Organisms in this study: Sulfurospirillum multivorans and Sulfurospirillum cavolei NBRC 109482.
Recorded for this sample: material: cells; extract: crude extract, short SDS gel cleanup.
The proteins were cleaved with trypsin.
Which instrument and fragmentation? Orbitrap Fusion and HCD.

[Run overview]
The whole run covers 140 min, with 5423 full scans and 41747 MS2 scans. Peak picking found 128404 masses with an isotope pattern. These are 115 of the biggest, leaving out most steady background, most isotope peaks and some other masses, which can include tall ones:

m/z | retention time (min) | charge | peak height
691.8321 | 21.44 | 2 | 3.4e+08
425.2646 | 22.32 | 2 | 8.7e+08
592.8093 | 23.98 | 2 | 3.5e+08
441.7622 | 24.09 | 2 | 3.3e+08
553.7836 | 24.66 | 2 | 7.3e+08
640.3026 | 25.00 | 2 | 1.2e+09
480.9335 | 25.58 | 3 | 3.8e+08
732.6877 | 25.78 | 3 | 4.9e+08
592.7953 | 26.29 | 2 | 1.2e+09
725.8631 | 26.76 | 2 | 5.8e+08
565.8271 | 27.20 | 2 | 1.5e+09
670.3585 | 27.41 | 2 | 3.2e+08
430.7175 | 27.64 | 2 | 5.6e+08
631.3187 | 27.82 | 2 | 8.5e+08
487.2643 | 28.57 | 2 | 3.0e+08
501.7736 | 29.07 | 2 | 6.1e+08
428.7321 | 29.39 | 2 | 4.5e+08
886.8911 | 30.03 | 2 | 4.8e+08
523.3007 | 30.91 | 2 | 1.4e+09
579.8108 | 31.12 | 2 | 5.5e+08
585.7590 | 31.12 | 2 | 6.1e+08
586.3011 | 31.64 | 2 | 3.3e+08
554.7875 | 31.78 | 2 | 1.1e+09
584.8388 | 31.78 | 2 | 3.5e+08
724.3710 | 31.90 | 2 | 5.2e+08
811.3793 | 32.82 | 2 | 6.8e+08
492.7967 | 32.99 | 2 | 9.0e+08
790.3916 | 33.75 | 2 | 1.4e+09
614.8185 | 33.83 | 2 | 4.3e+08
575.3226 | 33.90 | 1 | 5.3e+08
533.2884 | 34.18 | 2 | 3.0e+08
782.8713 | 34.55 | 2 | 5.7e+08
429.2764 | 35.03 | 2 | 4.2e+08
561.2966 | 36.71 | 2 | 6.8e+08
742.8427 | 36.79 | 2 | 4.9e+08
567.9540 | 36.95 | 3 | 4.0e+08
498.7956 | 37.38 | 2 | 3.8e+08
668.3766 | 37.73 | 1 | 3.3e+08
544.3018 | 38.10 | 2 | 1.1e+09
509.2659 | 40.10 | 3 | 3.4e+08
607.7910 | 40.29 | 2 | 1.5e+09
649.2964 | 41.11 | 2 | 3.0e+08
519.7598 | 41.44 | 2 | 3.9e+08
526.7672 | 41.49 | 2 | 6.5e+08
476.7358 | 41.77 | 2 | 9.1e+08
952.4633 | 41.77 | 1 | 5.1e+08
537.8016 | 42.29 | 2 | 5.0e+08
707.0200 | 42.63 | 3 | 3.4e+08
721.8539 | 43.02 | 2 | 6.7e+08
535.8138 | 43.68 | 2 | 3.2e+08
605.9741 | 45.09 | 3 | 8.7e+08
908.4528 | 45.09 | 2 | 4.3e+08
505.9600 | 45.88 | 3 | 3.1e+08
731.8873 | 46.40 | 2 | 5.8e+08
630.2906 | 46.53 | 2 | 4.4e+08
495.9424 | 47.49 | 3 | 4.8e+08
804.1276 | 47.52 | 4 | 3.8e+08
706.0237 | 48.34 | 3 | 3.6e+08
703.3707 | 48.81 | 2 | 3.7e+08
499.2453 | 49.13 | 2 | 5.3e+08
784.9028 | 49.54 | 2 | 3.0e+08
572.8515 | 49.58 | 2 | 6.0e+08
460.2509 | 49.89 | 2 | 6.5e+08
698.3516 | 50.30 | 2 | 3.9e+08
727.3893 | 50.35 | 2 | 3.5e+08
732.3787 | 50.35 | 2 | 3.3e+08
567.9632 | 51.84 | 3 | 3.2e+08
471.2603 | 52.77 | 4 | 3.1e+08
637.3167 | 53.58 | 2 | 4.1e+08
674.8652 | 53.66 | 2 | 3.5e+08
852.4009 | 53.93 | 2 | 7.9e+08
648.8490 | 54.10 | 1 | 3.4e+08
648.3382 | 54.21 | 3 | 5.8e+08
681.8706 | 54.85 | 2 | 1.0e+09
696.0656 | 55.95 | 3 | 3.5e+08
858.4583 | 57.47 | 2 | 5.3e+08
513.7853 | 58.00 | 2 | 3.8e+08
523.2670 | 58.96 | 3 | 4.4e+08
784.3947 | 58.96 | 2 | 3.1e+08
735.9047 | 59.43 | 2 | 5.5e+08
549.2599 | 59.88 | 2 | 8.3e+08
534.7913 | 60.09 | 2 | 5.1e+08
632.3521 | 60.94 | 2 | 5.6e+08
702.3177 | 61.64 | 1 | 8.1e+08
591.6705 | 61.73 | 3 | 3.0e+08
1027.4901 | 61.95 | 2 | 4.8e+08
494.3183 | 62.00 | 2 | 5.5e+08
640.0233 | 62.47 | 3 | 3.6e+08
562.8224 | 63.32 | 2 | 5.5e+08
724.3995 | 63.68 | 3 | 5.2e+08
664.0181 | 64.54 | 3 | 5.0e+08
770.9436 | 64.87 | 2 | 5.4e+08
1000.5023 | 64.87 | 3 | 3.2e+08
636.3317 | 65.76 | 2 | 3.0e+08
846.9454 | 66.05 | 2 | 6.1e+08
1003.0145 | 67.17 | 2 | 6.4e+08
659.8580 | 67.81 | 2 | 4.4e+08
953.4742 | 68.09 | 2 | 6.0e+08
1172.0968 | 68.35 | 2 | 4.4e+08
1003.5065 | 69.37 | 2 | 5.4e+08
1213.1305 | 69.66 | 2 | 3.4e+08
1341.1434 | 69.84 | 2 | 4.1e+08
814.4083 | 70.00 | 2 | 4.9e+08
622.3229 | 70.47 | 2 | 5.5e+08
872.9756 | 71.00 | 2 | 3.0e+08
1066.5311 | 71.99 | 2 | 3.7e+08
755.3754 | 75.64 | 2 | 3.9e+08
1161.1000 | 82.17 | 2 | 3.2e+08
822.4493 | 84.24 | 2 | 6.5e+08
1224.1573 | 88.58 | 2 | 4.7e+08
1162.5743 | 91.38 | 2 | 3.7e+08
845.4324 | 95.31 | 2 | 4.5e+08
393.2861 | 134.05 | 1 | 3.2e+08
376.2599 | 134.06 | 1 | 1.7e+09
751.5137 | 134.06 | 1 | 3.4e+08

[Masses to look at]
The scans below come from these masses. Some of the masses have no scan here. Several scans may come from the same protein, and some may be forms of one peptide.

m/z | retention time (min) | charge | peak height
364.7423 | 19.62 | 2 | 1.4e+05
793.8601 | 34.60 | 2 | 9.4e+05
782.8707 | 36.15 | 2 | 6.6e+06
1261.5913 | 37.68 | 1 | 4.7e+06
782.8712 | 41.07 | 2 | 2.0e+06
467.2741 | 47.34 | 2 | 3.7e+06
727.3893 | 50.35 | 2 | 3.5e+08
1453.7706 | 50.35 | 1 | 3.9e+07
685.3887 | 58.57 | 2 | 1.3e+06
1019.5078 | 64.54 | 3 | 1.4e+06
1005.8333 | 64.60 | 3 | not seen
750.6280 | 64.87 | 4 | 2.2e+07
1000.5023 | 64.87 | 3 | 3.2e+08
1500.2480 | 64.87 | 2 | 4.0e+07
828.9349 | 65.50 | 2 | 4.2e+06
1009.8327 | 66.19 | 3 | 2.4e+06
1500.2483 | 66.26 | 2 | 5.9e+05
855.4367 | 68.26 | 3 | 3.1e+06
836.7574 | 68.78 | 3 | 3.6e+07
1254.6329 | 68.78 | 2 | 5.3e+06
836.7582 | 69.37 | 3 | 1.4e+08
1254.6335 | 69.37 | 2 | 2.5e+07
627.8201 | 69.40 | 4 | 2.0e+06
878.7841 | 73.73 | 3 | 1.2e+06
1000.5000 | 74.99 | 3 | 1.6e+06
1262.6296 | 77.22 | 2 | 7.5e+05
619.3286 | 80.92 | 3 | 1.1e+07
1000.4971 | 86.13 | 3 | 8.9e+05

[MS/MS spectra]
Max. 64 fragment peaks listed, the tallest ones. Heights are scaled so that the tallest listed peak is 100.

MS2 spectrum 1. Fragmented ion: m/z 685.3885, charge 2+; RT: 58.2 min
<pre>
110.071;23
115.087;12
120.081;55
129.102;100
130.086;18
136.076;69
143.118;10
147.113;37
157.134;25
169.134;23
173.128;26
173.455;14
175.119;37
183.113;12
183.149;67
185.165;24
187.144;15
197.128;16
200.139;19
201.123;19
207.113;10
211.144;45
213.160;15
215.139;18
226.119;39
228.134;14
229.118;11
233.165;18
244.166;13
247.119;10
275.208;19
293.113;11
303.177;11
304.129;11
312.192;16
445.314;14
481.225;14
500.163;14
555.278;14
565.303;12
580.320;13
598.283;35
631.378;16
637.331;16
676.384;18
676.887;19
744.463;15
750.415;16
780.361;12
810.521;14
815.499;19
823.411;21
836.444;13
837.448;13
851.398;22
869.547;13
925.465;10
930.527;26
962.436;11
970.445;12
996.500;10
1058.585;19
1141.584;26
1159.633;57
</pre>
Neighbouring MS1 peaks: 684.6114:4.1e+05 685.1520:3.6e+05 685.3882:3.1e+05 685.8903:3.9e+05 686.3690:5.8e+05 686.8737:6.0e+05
Peptide candidates:
1. PLTQDALADAVKK [0.99]
Protein: L-asparagine amidohydrolase (ansA, A0AA86AQI4)
Ions assigned:
mz,ion
147.11,y1
275.21,y2
445.31,y4
631.38,y6
744.46,y7
815.50,y8
930.53,y9
1058.59,y10
1159.63,y11
580.32,y11++
211.14,b2
312.19,b3
555.28,b5
925.47,b9
996.50,b10
129.10,y1-H2O
130.09,y1-NH3
183.15,a2
676.38,p-H2O++
676.89,p-H2O++ isotope

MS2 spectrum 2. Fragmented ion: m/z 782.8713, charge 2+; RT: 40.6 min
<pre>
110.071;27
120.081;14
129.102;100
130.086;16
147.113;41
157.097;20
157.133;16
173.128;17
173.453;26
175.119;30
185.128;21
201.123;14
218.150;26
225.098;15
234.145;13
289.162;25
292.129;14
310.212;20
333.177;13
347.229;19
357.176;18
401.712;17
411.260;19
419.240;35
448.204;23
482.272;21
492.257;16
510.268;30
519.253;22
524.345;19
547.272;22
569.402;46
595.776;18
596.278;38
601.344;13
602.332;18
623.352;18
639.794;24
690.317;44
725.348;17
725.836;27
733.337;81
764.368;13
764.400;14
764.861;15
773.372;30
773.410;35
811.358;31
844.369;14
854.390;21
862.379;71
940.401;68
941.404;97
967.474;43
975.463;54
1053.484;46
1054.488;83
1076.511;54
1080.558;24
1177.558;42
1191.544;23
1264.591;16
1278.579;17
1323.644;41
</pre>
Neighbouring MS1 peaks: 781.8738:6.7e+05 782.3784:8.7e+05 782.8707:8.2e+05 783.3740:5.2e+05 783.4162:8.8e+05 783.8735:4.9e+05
Peptide candidates:
1. VGSGSTTLEGEVDDAK [0.99]
Protein: L-asparagine amidohydrolase (ansA, A0AA86AQI4)
Ions assigned:
mz,ion
147.11,y1
218.15,y2
333.18,y3
448.20,y4
547.27,y5
733.34,y7
862.38,y8
975.46,y9
1076.51,y10
1177.56,y11
1264.59,y12
157.10,b2
130.09,y1-NH3
201.12,y2-NH3
844.37,y8-H2O
129.10,a2

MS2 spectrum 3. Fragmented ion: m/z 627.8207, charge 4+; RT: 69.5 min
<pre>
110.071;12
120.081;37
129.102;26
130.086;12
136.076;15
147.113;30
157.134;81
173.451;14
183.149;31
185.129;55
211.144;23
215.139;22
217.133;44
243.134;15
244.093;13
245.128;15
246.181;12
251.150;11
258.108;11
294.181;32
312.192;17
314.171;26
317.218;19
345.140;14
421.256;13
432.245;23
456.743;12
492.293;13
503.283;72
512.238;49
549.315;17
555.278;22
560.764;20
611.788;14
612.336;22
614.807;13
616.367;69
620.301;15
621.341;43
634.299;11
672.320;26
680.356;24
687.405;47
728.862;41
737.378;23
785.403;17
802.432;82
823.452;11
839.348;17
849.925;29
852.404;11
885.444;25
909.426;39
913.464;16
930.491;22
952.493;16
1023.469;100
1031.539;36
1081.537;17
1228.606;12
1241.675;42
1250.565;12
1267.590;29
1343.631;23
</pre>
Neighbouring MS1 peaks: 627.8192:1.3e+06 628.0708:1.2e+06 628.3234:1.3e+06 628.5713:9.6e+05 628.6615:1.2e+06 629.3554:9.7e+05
Peptide candidates:
1. AIVHAGMGN[Deamidated]GNPFPLTQDALADAVK [0.98]
Protein: L-asparagine amidohydrolase (ansA, A0AA86AQI4)
Ions assigned:
mz,ion
147.11,y1
246.18,y2
317.22,y3
432.25,y4
503.28,y5
616.37,y6
687.41,y7
802.43,y8
930.49,y9
1031.54,y10
1241.68,y12
621.34,y12++
185.13,b2
421.26,b4
492.29,b5
549.32,b6
680.36,b7
737.38,b8
852.40,b9
909.43,b10
1023.47,b11
512.24,b11++
560.76,b12++
1267.59,b13
634.30,b13++
129.10,y1-H2O
130.09,y1-NH3
785.40,y8-NH3
913.46,y9-NH3
456.74,y9-H2O++
612.34,y12-H2O++
1250.57,b13-NH3
157.13,a2
183.15,internal-PL-CO
211.14,internal-PL
215.14,internal-LT
217.13,internal-PF-CO
244.09,internal-QD
245.13,internal-PF
258.11,internal-ADA
294.18,internal-PLT-H2O
312.19,internal-PLT
345.14,internal-TQD
555.28,internal-PLTQD
110.07,imm(H)
120.08,imm(F)

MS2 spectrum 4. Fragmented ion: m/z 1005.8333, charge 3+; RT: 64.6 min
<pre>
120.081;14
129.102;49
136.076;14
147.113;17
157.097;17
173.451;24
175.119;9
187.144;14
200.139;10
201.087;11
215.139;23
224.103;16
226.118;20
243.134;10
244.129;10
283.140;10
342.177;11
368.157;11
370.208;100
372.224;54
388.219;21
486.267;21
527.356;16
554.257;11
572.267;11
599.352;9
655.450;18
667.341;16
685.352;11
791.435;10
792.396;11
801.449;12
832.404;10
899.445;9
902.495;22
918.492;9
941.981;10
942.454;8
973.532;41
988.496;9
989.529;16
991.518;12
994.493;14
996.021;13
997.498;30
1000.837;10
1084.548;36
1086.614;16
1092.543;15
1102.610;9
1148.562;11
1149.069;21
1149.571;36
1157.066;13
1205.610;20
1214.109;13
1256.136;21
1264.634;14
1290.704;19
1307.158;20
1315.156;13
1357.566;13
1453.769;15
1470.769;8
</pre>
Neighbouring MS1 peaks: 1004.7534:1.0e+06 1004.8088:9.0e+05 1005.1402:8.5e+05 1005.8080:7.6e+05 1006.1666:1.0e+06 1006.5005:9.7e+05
Peptide candidates: unidentified

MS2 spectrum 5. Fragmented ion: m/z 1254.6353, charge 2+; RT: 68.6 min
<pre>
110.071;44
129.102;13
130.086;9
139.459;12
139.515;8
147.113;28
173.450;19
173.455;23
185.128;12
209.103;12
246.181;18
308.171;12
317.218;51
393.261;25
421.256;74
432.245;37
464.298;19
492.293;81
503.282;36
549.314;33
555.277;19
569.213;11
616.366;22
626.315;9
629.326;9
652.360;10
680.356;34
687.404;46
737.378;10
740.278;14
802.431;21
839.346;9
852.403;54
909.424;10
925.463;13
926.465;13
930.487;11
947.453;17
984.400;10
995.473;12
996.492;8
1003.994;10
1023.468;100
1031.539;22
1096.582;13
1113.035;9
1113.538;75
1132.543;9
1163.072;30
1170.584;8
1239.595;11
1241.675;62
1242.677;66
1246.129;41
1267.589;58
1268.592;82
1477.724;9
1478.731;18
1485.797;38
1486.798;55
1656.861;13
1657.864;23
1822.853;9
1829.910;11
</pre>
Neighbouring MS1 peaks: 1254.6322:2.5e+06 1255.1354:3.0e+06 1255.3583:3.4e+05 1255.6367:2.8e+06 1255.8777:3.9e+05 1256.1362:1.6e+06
The same neutral mass as scan 3, at another charge. The peaks in common include scan 3's y4, y5, y6, y7, y8, y9, y10 and y12.
Peptide candidates:
1. AIVHAGMGN[Deamidated]GNPFPLTQDALADAVK [0.99]
Protein: L-asparagine amidohydrolase (ansA, A0AA86AQI4)
Ions assigned:
mz,ion
147.11,y1
246.18,y2
317.22,y3
432.25,y4
503.28,y5
616.37,y6
687.40,y7
802.43,y8
930.49,y9
1031.54,y10
1241.68,y12
1485.80,y14
1656.86,y16
1113.04,y22++
185.13,b2
421.26,b4
492.29,b5
549.31,b6
680.36,b7
737.38,b8
852.40,b9
909.42,b10
1023.47,b11
1267.59,b13
1477.72,b15
129.10,y1-H2O
130.09,y1-NH3
393.26,a4
464.30,a5
652.36,a7
995.47,a11
1239.60,a13
1246.13,p-NH3++
209.10,internal-HA
308.17,internal-VHA
555.28,internal-PLTQD
626.32,internal-PLTQDA
110.07,imm(H)
1242.68,y12 isotope
1268.59,b13 isotope
1486.80,y14 isotope
1657.86,y16 isotope

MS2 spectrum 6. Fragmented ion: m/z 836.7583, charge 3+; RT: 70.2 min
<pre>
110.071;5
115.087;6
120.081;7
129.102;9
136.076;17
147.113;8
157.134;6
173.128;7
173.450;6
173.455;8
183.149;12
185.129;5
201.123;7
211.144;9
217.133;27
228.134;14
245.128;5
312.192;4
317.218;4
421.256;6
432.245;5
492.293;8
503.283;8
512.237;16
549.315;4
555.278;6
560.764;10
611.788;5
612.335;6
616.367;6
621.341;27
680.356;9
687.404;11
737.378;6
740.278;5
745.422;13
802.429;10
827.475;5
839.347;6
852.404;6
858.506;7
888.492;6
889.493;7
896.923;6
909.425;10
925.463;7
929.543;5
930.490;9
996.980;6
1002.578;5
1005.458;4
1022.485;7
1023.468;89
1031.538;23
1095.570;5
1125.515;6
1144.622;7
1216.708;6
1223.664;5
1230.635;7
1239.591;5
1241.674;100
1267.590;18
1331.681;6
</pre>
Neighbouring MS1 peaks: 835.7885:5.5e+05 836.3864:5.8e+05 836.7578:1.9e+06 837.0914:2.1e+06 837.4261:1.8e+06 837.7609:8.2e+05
The same neutral mass as scan 3, in a different charge state. Recurring here: scan 3's y5, y6, y7, y8, y9, y10, y12 and y12++.
Peptide candidates:
1. AIVHAGMGN[Deamidated]GNPFPLTQDALADAVK [0.98]
Protein: L-asparagine amidohydrolase (ansA, A0AA86AQI4)
Ions assigned:
mz,ion
147.11,y1
317.22,y3
432.25,y4
503.28,y5
616.37,y6
687.40,y7
802.43,y8
930.49,y9
1031.54,y10
1144.62,y11
1241.67,y12
621.34,y12++
185.13,b2
421.26,b4
492.29,b5
549.32,b6
680.36,b7
737.38,b8
852.40,b9
909.43,b10
1023.47,b11
512.24,b11++
560.76,b12++
1267.59,b13
129.10,y1-H2O
1223.66,y12-H2O
612.34,y12-H2O++
1005.46,b11-H2O
157.13,a2
1239.59,a13
183.15,internal-PL-CO
211.14,internal-PL
217.13,internal-PF-CO
245.13,internal-PF
312.19,internal-PLT
555.28,internal-PLTQD
110.07,imm(H)
120.08,imm(F)

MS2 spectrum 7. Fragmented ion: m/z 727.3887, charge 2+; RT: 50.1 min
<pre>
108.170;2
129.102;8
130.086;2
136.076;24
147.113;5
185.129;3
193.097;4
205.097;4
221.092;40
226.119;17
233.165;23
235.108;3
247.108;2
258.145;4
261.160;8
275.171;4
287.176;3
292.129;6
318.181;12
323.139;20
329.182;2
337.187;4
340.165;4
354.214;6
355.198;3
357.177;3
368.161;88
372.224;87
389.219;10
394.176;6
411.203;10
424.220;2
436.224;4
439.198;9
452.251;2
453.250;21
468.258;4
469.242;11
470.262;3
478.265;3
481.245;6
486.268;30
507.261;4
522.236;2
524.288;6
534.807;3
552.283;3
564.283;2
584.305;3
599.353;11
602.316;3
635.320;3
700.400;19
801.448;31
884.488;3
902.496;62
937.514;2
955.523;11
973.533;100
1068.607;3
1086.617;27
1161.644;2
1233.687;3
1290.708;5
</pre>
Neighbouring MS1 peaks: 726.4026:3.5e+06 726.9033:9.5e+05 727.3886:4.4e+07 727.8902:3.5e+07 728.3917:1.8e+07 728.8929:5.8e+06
Peptide candidates:
1. YGFIATTTLNPQK [0.99]
Protein: L-asparagine amidohydrolase (ansA, A0AA86AQI4)
Ions assigned:
mz,ion
147.11,y1
275.17,y2
372.22,y3
486.27,y4
599.35,y5
700.40,y6
801.45,y7
902.50,y8
973.53,y9
1086.62,y10
1233.69,y11
1290.71,y12
221.09,b2
368.16,b3
481.25,b4
552.28,b5
129.10,y1-H2O
130.09,y1-NH3
258.15,y2-NH3
354.21,y3-H2O
355.20,y3-NH3
468.26,y4-H2O
469.24,y4-NH3
884.49,y8-H2O
955.52,y9-H2O
478.27,y9-H2O++
1068.61,y10-H2O
534.81,y10-H2O++
635.32,b6-H2O
193.10,a2
340.17,a3
453.25,a4
524.29,a5
185.13,internal-IA
205.10,internal-GF
226.12,internal-PQ
233.17,internal-FI-CO
261.16,internal-FI
318.18,internal-GFI
329.18,internal-TLN
389.22,internal-GFIA
136.08,imm(Y)

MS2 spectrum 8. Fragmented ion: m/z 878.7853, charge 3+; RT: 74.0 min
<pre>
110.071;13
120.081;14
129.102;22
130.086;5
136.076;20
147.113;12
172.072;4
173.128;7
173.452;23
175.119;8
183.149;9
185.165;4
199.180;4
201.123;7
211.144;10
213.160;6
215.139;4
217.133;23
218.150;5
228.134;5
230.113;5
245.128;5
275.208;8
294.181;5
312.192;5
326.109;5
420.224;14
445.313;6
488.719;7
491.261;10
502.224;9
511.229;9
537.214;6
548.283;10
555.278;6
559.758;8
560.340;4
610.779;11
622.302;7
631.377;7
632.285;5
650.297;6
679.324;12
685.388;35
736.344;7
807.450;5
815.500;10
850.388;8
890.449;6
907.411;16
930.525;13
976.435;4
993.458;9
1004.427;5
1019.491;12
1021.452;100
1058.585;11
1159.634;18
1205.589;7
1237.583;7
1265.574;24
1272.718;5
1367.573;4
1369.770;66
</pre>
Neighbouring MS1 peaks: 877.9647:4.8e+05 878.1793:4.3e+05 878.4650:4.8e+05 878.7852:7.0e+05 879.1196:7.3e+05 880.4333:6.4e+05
Peptide candidates: not identified

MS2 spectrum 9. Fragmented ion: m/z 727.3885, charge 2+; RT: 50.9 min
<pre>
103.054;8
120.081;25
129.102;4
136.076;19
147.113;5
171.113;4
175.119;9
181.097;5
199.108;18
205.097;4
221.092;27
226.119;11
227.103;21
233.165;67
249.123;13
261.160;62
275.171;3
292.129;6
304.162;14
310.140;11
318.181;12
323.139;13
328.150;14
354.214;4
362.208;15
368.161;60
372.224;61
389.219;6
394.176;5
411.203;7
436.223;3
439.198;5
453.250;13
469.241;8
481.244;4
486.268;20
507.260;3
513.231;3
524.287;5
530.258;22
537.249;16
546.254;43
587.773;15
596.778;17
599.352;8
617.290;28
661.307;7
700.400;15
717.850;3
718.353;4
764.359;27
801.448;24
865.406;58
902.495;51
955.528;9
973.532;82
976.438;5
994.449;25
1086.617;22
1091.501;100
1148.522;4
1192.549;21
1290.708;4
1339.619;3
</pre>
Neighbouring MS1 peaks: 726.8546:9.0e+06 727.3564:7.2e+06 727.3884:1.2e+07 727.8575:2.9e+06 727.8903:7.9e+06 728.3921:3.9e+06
Same precursor as scan 7. Recurring here: that scan's y4, y5, y6, y7, y8, y9, y10 and y12.
Peptide candidates:
1. YGFIATTTLNPQK [0.99]
Protein: L-asparagine amidohydrolase (ansA, A0AA86AQI4)
Ions assigned:
mz,ion
147.11,y1
275.17,y2
372.22,y3
486.27,y4
599.35,y5
700.40,y6
801.45,y7
902.50,y8
973.53,y9
1086.62,y10
1290.71,y12
221.09,b2
368.16,b3
481.24,b4
129.10,y1-H2O
354.21,y3-H2O
469.24,y4-NH3
955.53,y9-H2O
453.25,a4
318.18,internal-GFI
389.22,internal-GFIA
120.08,imm(F)
136.08,imm(Y)
Probably co-isolated: IFTPETFSPEER, 2+, precursor 726.85. Ions: y1 175.12, b2 261.16, y2 304.16, b3 362.21, y4 530.26, y5 617.29, y6 764.36, y7 865.41, y8 994.45, y9 1091.50, y10 1192.55, y11 1339.62

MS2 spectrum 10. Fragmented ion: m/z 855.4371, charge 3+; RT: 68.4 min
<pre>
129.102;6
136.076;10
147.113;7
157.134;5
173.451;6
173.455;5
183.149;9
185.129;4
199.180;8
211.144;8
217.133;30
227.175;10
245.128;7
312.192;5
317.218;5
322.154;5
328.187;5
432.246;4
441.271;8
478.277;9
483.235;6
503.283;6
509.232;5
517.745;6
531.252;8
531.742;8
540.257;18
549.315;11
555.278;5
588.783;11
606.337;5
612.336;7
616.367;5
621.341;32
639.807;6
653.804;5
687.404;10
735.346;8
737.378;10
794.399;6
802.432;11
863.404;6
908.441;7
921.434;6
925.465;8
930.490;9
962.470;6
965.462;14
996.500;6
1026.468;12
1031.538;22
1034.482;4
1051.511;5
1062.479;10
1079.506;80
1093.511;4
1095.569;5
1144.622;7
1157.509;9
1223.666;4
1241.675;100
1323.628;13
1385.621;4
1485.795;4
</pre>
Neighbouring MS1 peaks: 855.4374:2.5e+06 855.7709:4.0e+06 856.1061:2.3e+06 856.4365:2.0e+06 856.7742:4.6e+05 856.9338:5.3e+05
Relative to scan 5, the neutral mass is about 56.03 Da heavier. The peaks in common include scan 5's y5, y6, y7, y8, y9, y10, y12 and y14. Moved by the same mass: that scan's b9 to 908.44, b10 to 965.46, b11 to 1079.51, b13 to 1323.63.
Peptide candidates:
1. AIVH[Carbamidomethyl]AGMGNGNPFPLTQDALADAVK [0.75]
2. other [0.25]
Protein: L-asparagine amidohydrolase (ansA, A0AA86AQI4), if the peptide is right
Ions assigned:
mz,ion
147.11,y1
317.22,y3
432.25,y4
503.28,y5
616.37,y6
687.40,y7
802.43,y8
930.49,y9
1031.54,y10
1144.62,y11
1241.68,y12
621.34,y12++
1485.80,y14
185.13,b2
478.28,b4
549.32,b5
606.34,b6
737.38,b7
794.40,b8
908.44,b9
965.46,b10
483.24,b10++
1079.51,b11
540.26,b11++
588.78,b12++
1323.63,b13
129.10,y1-H2O
1223.67,y12-H2O
612.34,y12-H2O++
1062.48,b11-NH3
531.25,b11-H2O++
531.74,b11-NH3++
653.80,b13-NH3++
157.13,a2
1051.51,a11
183.15,internal-PL-CO
211.14,internal-PL
217.13,internal-PF-CO
245.13,internal-PF
312.19,internal-PLT
555.28,internal-PLTQD

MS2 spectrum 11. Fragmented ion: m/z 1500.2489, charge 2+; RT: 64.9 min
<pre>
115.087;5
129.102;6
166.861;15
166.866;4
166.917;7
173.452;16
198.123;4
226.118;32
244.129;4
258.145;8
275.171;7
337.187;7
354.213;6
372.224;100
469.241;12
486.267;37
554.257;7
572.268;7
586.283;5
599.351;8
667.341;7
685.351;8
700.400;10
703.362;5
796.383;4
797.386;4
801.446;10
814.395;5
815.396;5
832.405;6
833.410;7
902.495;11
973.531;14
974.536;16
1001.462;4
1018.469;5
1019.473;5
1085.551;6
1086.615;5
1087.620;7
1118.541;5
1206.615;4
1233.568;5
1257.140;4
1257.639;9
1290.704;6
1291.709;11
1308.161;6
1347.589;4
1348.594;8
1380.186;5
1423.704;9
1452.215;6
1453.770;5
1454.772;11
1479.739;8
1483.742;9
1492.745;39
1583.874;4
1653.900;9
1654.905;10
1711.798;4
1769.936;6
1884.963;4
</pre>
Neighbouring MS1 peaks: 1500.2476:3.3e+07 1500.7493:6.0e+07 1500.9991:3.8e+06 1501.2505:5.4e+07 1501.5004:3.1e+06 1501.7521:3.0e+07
Compared with scan 7, the neutral mass is about 1545.72 Da heavier. Recurring here: that scan's y4, y5, y6, y7, y8, y9, y10 and y12.
Peptide candidates:
1. VGSGSTTLEGEVDDAKYGFIATTTLNPQK [0.99]
Protein: L-asparagine amidohydrolase (ansA, A0AA86AQI4)
Ions assigned:
mz,ion
275.17,y2
372.22,y3
486.27,y4
599.35,y5
700.40,y6
801.45,y7
902.50,y8
973.53,y9
1086.62,y10
1290.70,y12
1453.77,y13
244.13,b3
703.36,b8
832.41,b9
1018.47,b11
1347.59,b14
258.15,y2-NH3
354.21,y3-H2O
469.24,y4-NH3
226.12,b3-H2O
572.27,b7-H2O
685.35,b8-H2O
814.40,b9-H2O
129.10,a2
815.40,b9-H2O isotope
974.54,y9 isotope
1019.47,b11 isotope

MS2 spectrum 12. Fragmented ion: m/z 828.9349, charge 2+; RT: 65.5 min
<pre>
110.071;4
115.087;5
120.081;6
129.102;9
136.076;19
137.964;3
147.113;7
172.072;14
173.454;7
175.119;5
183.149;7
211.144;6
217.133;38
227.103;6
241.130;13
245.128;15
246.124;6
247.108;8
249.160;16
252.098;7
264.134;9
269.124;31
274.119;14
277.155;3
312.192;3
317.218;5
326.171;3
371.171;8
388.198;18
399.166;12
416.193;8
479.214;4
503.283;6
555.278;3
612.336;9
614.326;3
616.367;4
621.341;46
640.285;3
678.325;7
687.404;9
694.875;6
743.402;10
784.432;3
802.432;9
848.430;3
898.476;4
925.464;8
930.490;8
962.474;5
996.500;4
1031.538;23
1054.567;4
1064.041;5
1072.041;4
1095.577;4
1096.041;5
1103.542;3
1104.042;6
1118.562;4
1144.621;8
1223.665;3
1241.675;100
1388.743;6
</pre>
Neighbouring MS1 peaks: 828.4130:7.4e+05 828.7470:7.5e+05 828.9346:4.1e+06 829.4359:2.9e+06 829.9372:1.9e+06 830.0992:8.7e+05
Relative to scan 6, the neutral mass is about 851.40 Da lighter. Shared peaks include scan 6's y6, y7, y8, y9, y10, y11, y12 and y12++. Moved by the same mass: scan 6's b11 to 172.07 (b2 here), b13 to 416.19 (b4 here).
Peptide candidates:
1. GNPFPLTQDALADAVK [0.99]
Protein: L-asparagine amidohydrolase (ansA, A0AA86AQI4)
Ions assigned:
mz,ion
147.11,y1
317.22,y3
503.28,y5
616.37,y6
687.40,y7
802.43,y8
930.49,y9
1031.54,y10
1144.62,y11
1241.68,y12
621.34,y12++
1388.74,y13
694.88,y13++
743.40,y14++
172.07,b2
269.12,b3
416.19,b4
129.10,y1-H2O
1223.67,y12-H2O
612.34,y12-H2O++
252.10,b3-NH3
399.17,b4-NH3
241.13,a3
388.20,a4
183.15,internal-PL-CO
211.14,internal-PL
217.13,internal-PF-CO
245.13,internal-PF
312.19,internal-PLT
555.28,internal-PLTQD
120.08,imm(F)

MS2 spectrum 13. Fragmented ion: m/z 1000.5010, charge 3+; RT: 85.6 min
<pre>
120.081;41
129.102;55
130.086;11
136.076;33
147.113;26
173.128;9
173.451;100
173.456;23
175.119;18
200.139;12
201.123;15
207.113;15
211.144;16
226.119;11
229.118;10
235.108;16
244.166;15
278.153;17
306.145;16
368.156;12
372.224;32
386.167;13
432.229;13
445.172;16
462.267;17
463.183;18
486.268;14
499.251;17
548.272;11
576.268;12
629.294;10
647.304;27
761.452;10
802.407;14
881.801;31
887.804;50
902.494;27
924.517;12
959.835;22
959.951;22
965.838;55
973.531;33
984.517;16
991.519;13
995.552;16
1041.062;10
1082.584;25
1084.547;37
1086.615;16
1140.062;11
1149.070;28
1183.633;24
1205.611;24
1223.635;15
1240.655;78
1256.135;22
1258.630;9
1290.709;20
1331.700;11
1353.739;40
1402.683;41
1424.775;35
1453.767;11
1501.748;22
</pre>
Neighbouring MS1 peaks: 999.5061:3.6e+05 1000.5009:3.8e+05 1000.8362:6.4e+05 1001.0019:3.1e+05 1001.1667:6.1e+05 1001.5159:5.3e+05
The same neutral mass as scan 11, in a different charge state, but 21 min later. The peaks in common include scan 11's y3, y4, y8, y9, y10, y12 and y13.
Peptide candidates:
1. VGSGSTTLEGEVDDAKYGFIATTTLNPQK [0.90]
Protein: L-asparagine amidohydrolase (ansA, A0AA86AQI4)
Ions assigned:
mz,ion
147.11,y1
372.22,y3
486.27,y4
902.49,y8
973.53,y9
1086.62,y10
1290.71,y12
1453.77,y13
991.52,y18++
1084.55,y20++
1149.07,y21++
1205.61,y22++
1256.14,y23++
130.09,y1-NH3
1140.06,y21-H2O++
226.12,b3-H2O
129.10,a2
120.08,imm(F)
136.08,imm(Y)

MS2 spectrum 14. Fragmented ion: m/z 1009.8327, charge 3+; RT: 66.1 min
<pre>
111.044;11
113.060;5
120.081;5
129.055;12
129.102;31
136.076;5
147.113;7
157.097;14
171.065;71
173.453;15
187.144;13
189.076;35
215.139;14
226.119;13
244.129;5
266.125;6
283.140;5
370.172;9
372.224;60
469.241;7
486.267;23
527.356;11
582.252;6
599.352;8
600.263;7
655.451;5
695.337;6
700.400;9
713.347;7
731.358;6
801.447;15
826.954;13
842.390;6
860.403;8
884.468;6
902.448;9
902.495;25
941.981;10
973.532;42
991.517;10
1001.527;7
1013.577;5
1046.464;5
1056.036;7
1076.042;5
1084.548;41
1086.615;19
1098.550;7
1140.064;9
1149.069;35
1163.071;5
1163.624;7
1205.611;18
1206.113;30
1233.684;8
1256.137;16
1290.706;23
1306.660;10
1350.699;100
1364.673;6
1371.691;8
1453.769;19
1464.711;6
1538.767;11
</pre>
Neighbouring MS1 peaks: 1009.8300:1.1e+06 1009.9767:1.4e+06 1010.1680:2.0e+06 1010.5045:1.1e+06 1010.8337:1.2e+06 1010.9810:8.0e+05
Against scan 11, the neutral mass is about 27.99 Da heavier. Shared peaks include scan 11's y5, y6, y7, y8, y9, y10, y12 and y13. Shifted by that mass: that scan's b8 to 731.36, b9 to 860.40, b11 to 1046.46.
Peptide candidates:
1. VGSGS[Formyl]TTLEGEVDDAKYGFIATTTLNPQK [0.75]
2. VGSGST[Formyl]TLEGEVDDAKYGFIATTTLNPQK [0.15]
Protein: L-asparagine amidohydrolase (ansA, A0AA86AQI4)
Ions assigned, assuming the first:
mz,ion
147.11,y1
372.22,y3
486.27,y4
599.35,y5
700.40,y6
801.45,y7
902.50,y8
973.53,y9
1086.62,y10
1233.68,y11
1290.71,y12
1453.77,y13
826.95,y15++
884.47,y16++
941.98,y17++
991.52,y18++
1056.04,y19++
1084.55,y20++
1149.07,y21++
1205.61,y22++
1256.14,y23++
1306.66,y24++
1464.71,y28++
157.10,b2
244.13,b3
731.36,b8
860.40,b9
1046.46,b11
469.24,y4-NH3
1076.04,y20-NH3++
1140.06,y21-H2O++
226.12,b3-H2O
283.14,b4-H2O
600.26,b7-H2O
713.35,b8-H2O
842.39,b9-H2O
129.10,a2
187.14,internal-TL-CO
215.14,internal-TL
120.08,imm(F)
136.08,imm(Y)
1206.11,y22++ isotope

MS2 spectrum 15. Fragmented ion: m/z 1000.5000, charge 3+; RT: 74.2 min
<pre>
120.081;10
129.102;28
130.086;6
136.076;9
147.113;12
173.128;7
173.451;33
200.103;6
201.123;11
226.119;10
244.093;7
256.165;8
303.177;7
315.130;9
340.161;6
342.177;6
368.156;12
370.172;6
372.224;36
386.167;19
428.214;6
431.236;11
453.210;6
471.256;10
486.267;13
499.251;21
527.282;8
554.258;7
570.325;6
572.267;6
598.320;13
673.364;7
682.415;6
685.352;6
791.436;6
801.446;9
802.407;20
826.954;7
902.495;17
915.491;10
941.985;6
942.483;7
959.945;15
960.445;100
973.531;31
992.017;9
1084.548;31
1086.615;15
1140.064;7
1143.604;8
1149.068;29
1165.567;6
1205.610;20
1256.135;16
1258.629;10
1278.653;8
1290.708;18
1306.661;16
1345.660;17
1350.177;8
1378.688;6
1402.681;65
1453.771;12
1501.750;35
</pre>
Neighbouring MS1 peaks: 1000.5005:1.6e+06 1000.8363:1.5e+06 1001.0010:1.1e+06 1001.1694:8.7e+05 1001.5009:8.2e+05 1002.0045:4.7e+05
The same precursor as scan 13, but 11 min earlier. Shared peaks include scan 13's y9, y10, y12, y13, y20++, y21++, y22++ and y23++.
Peptide candidates:
1. VGSGSTTLEGEVDDAKYGFIATTTLNPQK [0.99]
Protein: L-asparagine amidohydrolase (ansA, A0AA86AQI4)
Ions assigned:
mz,ion
147.11,y1
372.22,y3
486.27,y4
801.45,y7
902.50,y8
973.53,y9
1086.62,y10
1290.71,y12
1453.77,y13
791.44,y14++
826.95,y15++
941.99,y17++
1084.55,y20++
1149.07,y21++
1205.61,y22++
1256.14,y23++
1306.66,y24++
1350.18,y25++
1378.69,y26++
130.09,y1-NH3
1140.06,y21-H2O++
226.12,b3-H2O
370.17,b5-H2O
572.27,b7-H2O
685.35,b8-H2O
129.10,a2
340.16,internal-NPQ
120.08,imm(F)
136.08,imm(Y)
942.48,y17++ isotope

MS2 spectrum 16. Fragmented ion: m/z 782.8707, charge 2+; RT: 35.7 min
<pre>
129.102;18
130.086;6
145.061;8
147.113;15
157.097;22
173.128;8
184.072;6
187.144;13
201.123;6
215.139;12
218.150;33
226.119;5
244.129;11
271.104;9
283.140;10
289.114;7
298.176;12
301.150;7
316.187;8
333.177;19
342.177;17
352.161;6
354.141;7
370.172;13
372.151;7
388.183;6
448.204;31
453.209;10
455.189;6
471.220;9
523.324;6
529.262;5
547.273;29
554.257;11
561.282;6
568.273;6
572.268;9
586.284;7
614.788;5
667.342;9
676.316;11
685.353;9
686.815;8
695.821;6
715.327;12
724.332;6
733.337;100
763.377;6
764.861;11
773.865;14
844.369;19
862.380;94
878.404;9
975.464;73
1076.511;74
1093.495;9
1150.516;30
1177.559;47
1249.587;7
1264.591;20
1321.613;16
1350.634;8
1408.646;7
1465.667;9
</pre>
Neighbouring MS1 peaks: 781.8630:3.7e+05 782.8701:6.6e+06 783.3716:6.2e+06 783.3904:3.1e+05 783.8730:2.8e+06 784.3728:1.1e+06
The same precursor as scan 2, but 5 min earlier. The peaks in common include scan 2's y4, y5, y7, y8, y9, y10, y11 and y12.
Peptide candidates:
1. VGSGSTTLEGEVDDAK [0.99]
Protein: L-asparagine amidohydrolase (ansA, A0AA86AQI4)
Ions assigned:
mz,ion
147.11,y1
218.15,y2
333.18,y3
448.20,y4
547.27,y5
676.32,y6
733.34,y7
862.38,y8
975.46,y9
1076.51,y10
1177.56,y11
1264.59,y12
1321.61,y13
1408.65,y14
1465.67,y15
157.10,b2
244.13,b3
301.15,b4
388.18,b5
130.09,y1-NH3
201.12,y2-NH3
529.26,y5-H2O
715.33,y7-H2O
844.37,y8-H2O
695.82,y14-H2O++
724.33,y15-H2O++
226.12,b3-H2O
283.14,b4-H2O
370.17,b5-H2O
471.22,b6-H2O
572.27,b7-H2O
685.35,b8-H2O
129.10,a2
773.87,p-H2O++
145.06,internal-GS
187.14,internal-TL-CO
215.14,internal-TL
289.11,internal-GSGS
298.18,internal-TTL-H2O
316.19,internal-TTL

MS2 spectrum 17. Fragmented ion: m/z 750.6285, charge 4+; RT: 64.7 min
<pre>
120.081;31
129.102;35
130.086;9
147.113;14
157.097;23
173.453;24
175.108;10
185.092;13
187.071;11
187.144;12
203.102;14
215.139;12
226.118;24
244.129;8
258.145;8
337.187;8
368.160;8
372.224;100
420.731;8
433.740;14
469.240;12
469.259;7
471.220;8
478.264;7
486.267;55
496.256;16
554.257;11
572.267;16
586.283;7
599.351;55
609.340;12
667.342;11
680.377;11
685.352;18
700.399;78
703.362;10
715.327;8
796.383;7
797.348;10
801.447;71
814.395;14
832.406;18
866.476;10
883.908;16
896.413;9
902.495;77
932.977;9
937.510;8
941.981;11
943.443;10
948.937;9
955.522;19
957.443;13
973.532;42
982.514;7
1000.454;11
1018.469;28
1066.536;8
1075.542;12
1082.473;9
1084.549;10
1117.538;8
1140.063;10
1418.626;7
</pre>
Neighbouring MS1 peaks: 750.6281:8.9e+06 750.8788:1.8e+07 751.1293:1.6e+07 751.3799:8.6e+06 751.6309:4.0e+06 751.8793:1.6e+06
Same neutral mass as scan 11, in a different charge state and at about the same time. Shared peaks include that scan's b11, y3, y4, y5, y6, y7, y8 and y9.
Peptide candidates:
1. VGSGSTTLEGEVDDAKYGFIATTTLNPQK [0.99]
Protein: L-asparagine amidohydrolase (ansA, A0AA86AQI4)
Ions assigned:
mz,ion
147.11,y1
372.22,y3
486.27,y4
599.35,y5
700.40,y6
801.45,y7
902.50,y8
973.53,y9
941.98,y17++
1084.55,y20++
157.10,b2
244.13,b3
703.36,b8
832.41,b9
1018.47,b11
1117.54,b12
1418.63,b15
883.91,b18++
957.44,b19++
130.09,y1-NH3
258.15,y2-NH3
469.24,y4-NH3
955.52,y9-H2O
478.26,y9-H2O++
932.98,y17-H2O++
982.51,y18-H2O++
1075.54,y20-H2O++
1140.06,y21-H2O++
226.12,b3-H2O
471.22,b6-H2O
572.27,b7-H2O
685.35,b8-H2O
814.40,b9-H2O
1000.45,b11-H2O
948.94,b19-NH3++
129.10,a2
175.11,internal-TT-CO
185.09,internal-TT-H2O
187.07,internal-EG
187.14,internal-TL-CO
203.10,internal-TT
215.14,internal-TL
368.16,internal-YGF
496.26,internal-KYGF
120.08,imm(F)

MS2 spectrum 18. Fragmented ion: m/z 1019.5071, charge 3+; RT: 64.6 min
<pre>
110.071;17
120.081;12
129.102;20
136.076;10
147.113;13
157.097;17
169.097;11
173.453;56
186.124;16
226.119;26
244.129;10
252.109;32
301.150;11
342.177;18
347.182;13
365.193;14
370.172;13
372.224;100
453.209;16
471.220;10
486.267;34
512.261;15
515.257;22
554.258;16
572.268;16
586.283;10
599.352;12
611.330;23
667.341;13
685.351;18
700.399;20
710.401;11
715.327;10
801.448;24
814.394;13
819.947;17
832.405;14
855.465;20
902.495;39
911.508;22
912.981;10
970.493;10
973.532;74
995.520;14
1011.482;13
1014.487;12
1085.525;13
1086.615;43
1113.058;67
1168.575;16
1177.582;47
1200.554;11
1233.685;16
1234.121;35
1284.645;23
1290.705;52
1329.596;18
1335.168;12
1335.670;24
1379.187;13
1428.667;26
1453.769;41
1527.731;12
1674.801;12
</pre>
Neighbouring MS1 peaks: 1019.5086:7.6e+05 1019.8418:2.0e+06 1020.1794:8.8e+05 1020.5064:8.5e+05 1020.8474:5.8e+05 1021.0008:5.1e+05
Compared with scan 17, the neutral mass is about 57.01 Da heavier. The peaks in common include scan 17's y1, y3, y4, y5, y6, y7, y8 and y9. Moved by the same mass, divided by the ion's charge: that scan's y17++ to 970.49, y20++ to 1113.06.
Peptide candidates:
1. VGSGSTTLEGEVDDAK[Carbamidomethyl]YGFIATTTLNPQK [0.90]
Protein: L-asparagine amidohydrolase (ansA, A0AA86AQI4)
Ions assigned:
mz,ion
147.11,y1
372.22,y3
486.27,y4
599.35,y5
700.40,y6
801.45,y7
902.50,y8
973.53,y9
1086.62,y10
1233.69,y11
1290.71,y12
1453.77,y13
819.95,y14++
855.47,y15++
912.98,y16++
970.49,y17++
1113.06,y20++
1177.58,y21++
1234.12,y22++
1284.65,y23++
1335.17,y24++
157.10,b2
244.13,b3
301.15,b4
832.41,b9
1168.58,y21-H2O++
226.12,b3-H2O
370.17,b5-H2O
471.22,b6-H2O
572.27,b7-H2O
685.35,b8-H2O
814.39,b9-H2O
129.10,a2
120.08,imm(F)
136.08,imm(Y)
1335.67,y24++ isotope

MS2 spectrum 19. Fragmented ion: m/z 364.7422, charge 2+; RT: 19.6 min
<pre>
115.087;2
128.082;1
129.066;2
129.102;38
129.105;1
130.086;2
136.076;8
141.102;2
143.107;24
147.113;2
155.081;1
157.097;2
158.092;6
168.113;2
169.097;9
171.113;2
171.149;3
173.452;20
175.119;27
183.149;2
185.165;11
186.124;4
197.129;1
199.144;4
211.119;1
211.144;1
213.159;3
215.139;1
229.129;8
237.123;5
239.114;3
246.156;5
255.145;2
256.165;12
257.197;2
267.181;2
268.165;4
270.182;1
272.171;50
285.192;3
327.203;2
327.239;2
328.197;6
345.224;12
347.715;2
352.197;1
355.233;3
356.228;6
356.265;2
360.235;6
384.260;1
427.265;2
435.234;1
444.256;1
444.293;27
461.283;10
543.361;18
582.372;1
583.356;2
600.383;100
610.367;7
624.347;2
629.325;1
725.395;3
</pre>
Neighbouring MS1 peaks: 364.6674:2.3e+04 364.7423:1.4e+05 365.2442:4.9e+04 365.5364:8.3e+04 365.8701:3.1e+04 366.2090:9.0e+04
Peptide candidates:
1. KGVVVAR [0.99]
Protein: L-asparagine amidohydrolase (ansA, A0AA86AQI4)
Ions assigned:
mz,ion
175.12,y1
246.16,y2
345.22,y3
444.29,y4
543.36,y5
600.38,y6
186.12,b2
285.19,b3
384.26,b4
158.09,y1-NH3
229.13,y2-NH3
328.20,y3-NH3
427.27,y4-NH3
583.36,y6-NH3
168.11,b2-H2O
169.10,b2-NH3
267.18,b3-H2O
268.17,b3-NH3
257.20,a3
356.27,a4
356.23,p-NH3++
129.10,internal-GV-CO
157.10,internal-GV
171.11,internal-VA
171.15,internal-VV-CO
199.14,internal-VV
256.17,internal-GVV
270.18,internal-VVA
355.23,internal-GVVV

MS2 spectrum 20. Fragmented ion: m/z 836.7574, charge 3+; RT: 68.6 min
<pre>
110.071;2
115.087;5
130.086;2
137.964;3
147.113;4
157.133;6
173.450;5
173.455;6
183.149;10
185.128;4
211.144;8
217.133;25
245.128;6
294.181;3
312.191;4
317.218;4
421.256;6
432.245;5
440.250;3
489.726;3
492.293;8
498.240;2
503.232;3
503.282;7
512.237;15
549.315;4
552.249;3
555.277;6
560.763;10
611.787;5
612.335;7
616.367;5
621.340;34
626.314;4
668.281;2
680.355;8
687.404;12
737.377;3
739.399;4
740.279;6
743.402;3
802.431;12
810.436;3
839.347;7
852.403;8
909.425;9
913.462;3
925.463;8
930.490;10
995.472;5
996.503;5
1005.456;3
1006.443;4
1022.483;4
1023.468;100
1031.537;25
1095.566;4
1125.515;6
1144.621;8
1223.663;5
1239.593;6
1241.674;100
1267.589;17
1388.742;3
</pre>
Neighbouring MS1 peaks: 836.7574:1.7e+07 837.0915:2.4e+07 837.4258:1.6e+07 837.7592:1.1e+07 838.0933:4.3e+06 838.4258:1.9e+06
Same precursor as scan 6, but 2 min earlier. Recurring here: scan 6's y6, y7, y8, y9, y10, y11, y12 and y12++.
Peptide candidates:
1. AIVHAGMGN[Deamidated]GNPFPLTQDALADAVK [0.99]
Protein: L-asparagine amidohydrolase (ansA, A0AA86AQI4)
Ions assigned:
mz,ion
147.11,y1
317.22,y3
432.25,y4
503.28,y5
616.37,y6
687.40,y7
802.43,y8
930.49,y9
1031.54,y10
1144.62,y11
1241.67,y12
621.34,y12++
1388.74,y13
743.40,y14++
185.13,b2
421.26,b4
492.29,b5
549.32,b6
680.36,b7
737.38,b8
852.40,b9
909.43,b10
1023.47,b11
512.24,b11++
560.76,b12++
1267.59,b13
130.09,y1-NH3
913.46,y9-NH3
1223.66,y12-H2O
612.34,y12-H2O++
1005.46,b11-H2O
1006.44,b11-NH3
503.23,b11-H2O++
552.25,b12-NH3++
157.13,a2
995.47,a11
1239.59,a13
183.15,internal-PL-CO
211.14,internal-PL
217.13,internal-PF-CO
245.13,internal-PF
294.18,internal-PLT-H2O
312.19,internal-PLT
440.25,internal-PLTQ
555.28,internal-PLTQD
626.31,internal-PLTQDA
110.07,imm(H)

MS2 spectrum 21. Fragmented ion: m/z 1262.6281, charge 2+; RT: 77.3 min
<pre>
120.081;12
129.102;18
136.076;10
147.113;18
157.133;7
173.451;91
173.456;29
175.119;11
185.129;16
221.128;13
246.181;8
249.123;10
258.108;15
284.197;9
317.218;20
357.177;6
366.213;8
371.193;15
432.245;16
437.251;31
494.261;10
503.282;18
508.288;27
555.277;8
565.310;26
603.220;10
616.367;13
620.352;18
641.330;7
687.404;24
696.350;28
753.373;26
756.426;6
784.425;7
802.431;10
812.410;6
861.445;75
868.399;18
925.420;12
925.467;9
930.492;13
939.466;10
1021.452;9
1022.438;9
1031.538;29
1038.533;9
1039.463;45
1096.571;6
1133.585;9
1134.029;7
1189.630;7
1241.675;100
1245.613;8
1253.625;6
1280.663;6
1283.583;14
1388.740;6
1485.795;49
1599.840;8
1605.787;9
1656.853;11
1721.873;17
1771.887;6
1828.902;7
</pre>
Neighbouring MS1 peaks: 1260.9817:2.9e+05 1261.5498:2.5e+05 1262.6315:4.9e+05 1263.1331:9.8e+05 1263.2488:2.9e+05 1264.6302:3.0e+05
Compared with scan 5, the neutral mass is about 15.99 Da heavier. Recurring here: that scan's y6, y7, y8, y9, y10, y12, y14 and y16. Shifted by that mass: scan 5's b4 to 437.25, b5 to 508.29, b6 to 565.31, b7 to 696.35, b8 to 753.37.
Peptide candidates:
1. AIVH[Oxidation]AGMGN[Deamidated]GNPFPLTQDALADAVK [0.99]
Protein: L-asparagine amidohydrolase (ansA, A0AA86AQI4)
Ions assigned:
mz,ion
147.11,y1
246.18,y2
317.22,y3
432.25,y4
503.28,y5
616.37,y6
687.40,y7
802.43,y8
930.49,y9
1031.54,y10
1241.68,y12
1388.74,y13
1485.80,y14
1599.84,y15
1656.85,y16
1771.89,y17
1828.90,y18
185.13,b2
284.20,b3
437.25,b4
508.29,b5
565.31,b6
696.35,b7
753.37,b8
868.40,b9
925.42,b10
1039.46,b11
1283.58,b13
129.10,y1-H2O
784.43,y8-H2O
1021.45,b11-H2O
1022.44,b11-NH3
157.13,a2
1253.63,p-H2O++
258.11,internal-ADA
357.18,internal-ADAV
366.21,internal-IVH[Oxidation]
371.19,internal-DALA
555.28,internal-PLTQD
120.08,imm(F)

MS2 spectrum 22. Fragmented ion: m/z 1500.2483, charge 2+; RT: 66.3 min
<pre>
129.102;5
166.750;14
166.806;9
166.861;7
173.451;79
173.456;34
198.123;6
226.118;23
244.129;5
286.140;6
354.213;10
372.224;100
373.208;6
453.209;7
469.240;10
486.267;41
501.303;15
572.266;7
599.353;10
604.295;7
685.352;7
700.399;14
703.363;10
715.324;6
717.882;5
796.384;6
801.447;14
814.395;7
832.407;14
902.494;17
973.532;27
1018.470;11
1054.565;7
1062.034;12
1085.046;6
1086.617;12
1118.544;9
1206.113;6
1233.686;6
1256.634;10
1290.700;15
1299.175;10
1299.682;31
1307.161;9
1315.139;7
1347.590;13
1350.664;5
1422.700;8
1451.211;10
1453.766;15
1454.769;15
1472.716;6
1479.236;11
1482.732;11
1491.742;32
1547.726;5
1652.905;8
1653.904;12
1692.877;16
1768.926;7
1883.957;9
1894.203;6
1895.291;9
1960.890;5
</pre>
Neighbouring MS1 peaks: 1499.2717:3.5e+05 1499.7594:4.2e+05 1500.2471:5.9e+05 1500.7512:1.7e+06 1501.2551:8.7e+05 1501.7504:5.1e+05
The same neutral mass as scan 13, in a different charge state, but 19 min earlier. Recurring here: scan 13's y3, y4, y8, y9, y10, y12 and y13.
Peptide candidates:
1. VGSGSTTLEGEVDDAKYGFIATTTLNPQK [0.99]
Protein: L-asparagine amidohydrolase (ansA, A0AA86AQI4)
Ions assigned:
mz,ion
372.22,y3
486.27,y4
599.35,y5
700.40,y6
801.45,y7
902.49,y8
973.53,y9
1086.62,y10
1233.69,y11
1290.70,y12
1453.77,y13
1652.91,y15
244.13,b3
703.36,b8
832.41,b9
1018.47,b11
1347.59,b14
354.21,y3-H2O
469.24,y4-NH3
226.12,b3-H2O
572.27,b7-H2O
685.35,b8-H2O
814.40,b9-H2O
129.10,a2
1491.74,p-NH3++
286.14,internal-GEV
1454.77,y13 isotope
1653.90,y15 isotope

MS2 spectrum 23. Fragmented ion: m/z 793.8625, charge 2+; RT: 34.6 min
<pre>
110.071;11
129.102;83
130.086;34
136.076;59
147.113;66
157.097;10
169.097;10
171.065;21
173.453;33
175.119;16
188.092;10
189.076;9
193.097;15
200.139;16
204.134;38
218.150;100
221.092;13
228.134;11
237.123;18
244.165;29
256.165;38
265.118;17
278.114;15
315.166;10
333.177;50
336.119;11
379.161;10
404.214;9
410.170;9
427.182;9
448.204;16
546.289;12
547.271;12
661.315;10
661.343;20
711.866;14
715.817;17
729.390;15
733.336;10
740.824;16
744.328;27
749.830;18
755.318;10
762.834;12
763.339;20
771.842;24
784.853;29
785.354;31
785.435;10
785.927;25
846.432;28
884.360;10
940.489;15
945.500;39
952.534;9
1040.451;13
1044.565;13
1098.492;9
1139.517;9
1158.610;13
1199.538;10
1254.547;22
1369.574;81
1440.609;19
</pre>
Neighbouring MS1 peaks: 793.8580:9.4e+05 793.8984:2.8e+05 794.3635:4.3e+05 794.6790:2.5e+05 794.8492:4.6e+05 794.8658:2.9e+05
Relative to scan 2, the neutral mass is about 21.98 Da heavier. Recurring here: that scan's b2, y1, y2, y3, y4, y5 and y7. Shifted by that mass: scan 2's y8 to 884.36, y10 to 1098.49, y11 to 1199.54.
Peptide candidates:
1. VGSGSTTLEGEVDDAK + a sodium ion in place of a proton (+21.982 Da) (site open) [0.90]
Protein: L-asparagine amidohydrolase (ansA, A0AA86AQI4)
Ions assigned:
mz,ion
147.11,y1
218.15,y2
333.18,y3
448.20,y4
547.27,y5
733.34,y7
884.36,y8
1098.49,y10
1199.54,y11
715.82,y14++
744.33,y15++
157.10,b2
1040.45,b11
1139.52,b12
1254.55,b13
1369.57,b14
1440.61,b15
130.09,y1-NH3
200.14,y2-H2O
315.17,y3-H2O
129.10,a2
784.85,p-H2O++
785.35,p-NH3++
237.12,internal-LE[Cation:Na]-CO
265.12,internal-LE[Cation:Na]

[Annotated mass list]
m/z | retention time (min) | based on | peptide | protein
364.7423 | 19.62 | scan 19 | KGVVVAR | ansA
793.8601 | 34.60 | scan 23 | VGSGSTTLEGEVDDAK with a sodium ion in place of a proton (+21.982 Da) (unlocalised) | ansA
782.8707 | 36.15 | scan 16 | VGSGSTTLEGEVDDAK | ansA
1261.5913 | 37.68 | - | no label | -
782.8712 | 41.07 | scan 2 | VGSGSTTLEGEVDDAK | ansA
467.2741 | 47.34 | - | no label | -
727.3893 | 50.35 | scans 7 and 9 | YGFIATTTLNPQK | ansA
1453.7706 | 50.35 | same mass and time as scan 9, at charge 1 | YGFIATTTLNPQK | ansA
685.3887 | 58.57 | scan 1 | PLTQDALADAVKK | ansA
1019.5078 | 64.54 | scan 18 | VGSGSTTLEGEVDDAK[Carbamidomethyl]YGFIATTTLNPQK | ansA
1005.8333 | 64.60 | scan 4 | no label | -
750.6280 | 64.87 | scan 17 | VGSGSTTLEGEVDDAKYGFIATTTLNPQK | ansA
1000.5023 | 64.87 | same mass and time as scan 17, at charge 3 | VGSGSTTLEGEVDDAKYGFIATTTLNPQK | ansA
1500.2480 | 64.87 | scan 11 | VGSGSTTLEGEVDDAKYGFIATTTLNPQK | ansA
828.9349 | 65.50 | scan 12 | GNPFPLTQDALADAVK | ansA
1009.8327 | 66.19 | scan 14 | VGSGS[Formyl]TTLEGEVDDAKYGFIATTTLNPQK (site uncertain) | ansA
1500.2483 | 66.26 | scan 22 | VGSGSTTLEGEVDDAKYGFIATTTLNPQK | ansA
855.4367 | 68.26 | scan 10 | AIVH[Carbamidomethyl]AGMGNGNPFPLTQDALADAVK (uncertain) | ansA, if the peptide is right
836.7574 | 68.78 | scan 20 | AIVHAGMGN[Deamidated]GNPFPLTQDALADAVK | ansA
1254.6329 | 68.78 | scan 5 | AIVHAGMGN[Deamidated]GNPFPLTQDALADAVK | ansA
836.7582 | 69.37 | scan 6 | AIVHAGMGN[Deamidated]GNPFPLTQDALADAVK | ansA
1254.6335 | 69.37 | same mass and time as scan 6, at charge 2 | AIVHAGMGN[Deamidated]GNPFPLTQDALADAVK | ansA
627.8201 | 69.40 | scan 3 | AIVHAGMGN[Deamidated]GNPFPLTQDALADAVK | ansA
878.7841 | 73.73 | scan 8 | no label | -
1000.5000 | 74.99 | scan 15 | VGSGSTTLEGEVDDAKYGFIATTTLNPQK | ansA
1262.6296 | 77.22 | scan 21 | AIVH[Oxidation]AGMGN[Deamidated]GNPFPLTQDALADAVK | ansA
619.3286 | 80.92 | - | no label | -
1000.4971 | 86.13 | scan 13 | VGSGSTTLEGEVDDAKYGFIATTTLNPQK | ansA

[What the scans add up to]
- Scans 1, 2, 3, 5, 6, 7, 9, 11, 12, 13, 14, 15, 16, 17, 18, 19, 20, 21, 22 and 23: 7 peptides of L-asparagine amidohydrolase (ansA, A0AA86AQI4). These scans cover residues 260-291 and 295-323 of its 348 residues. Scan 10 may belong here too.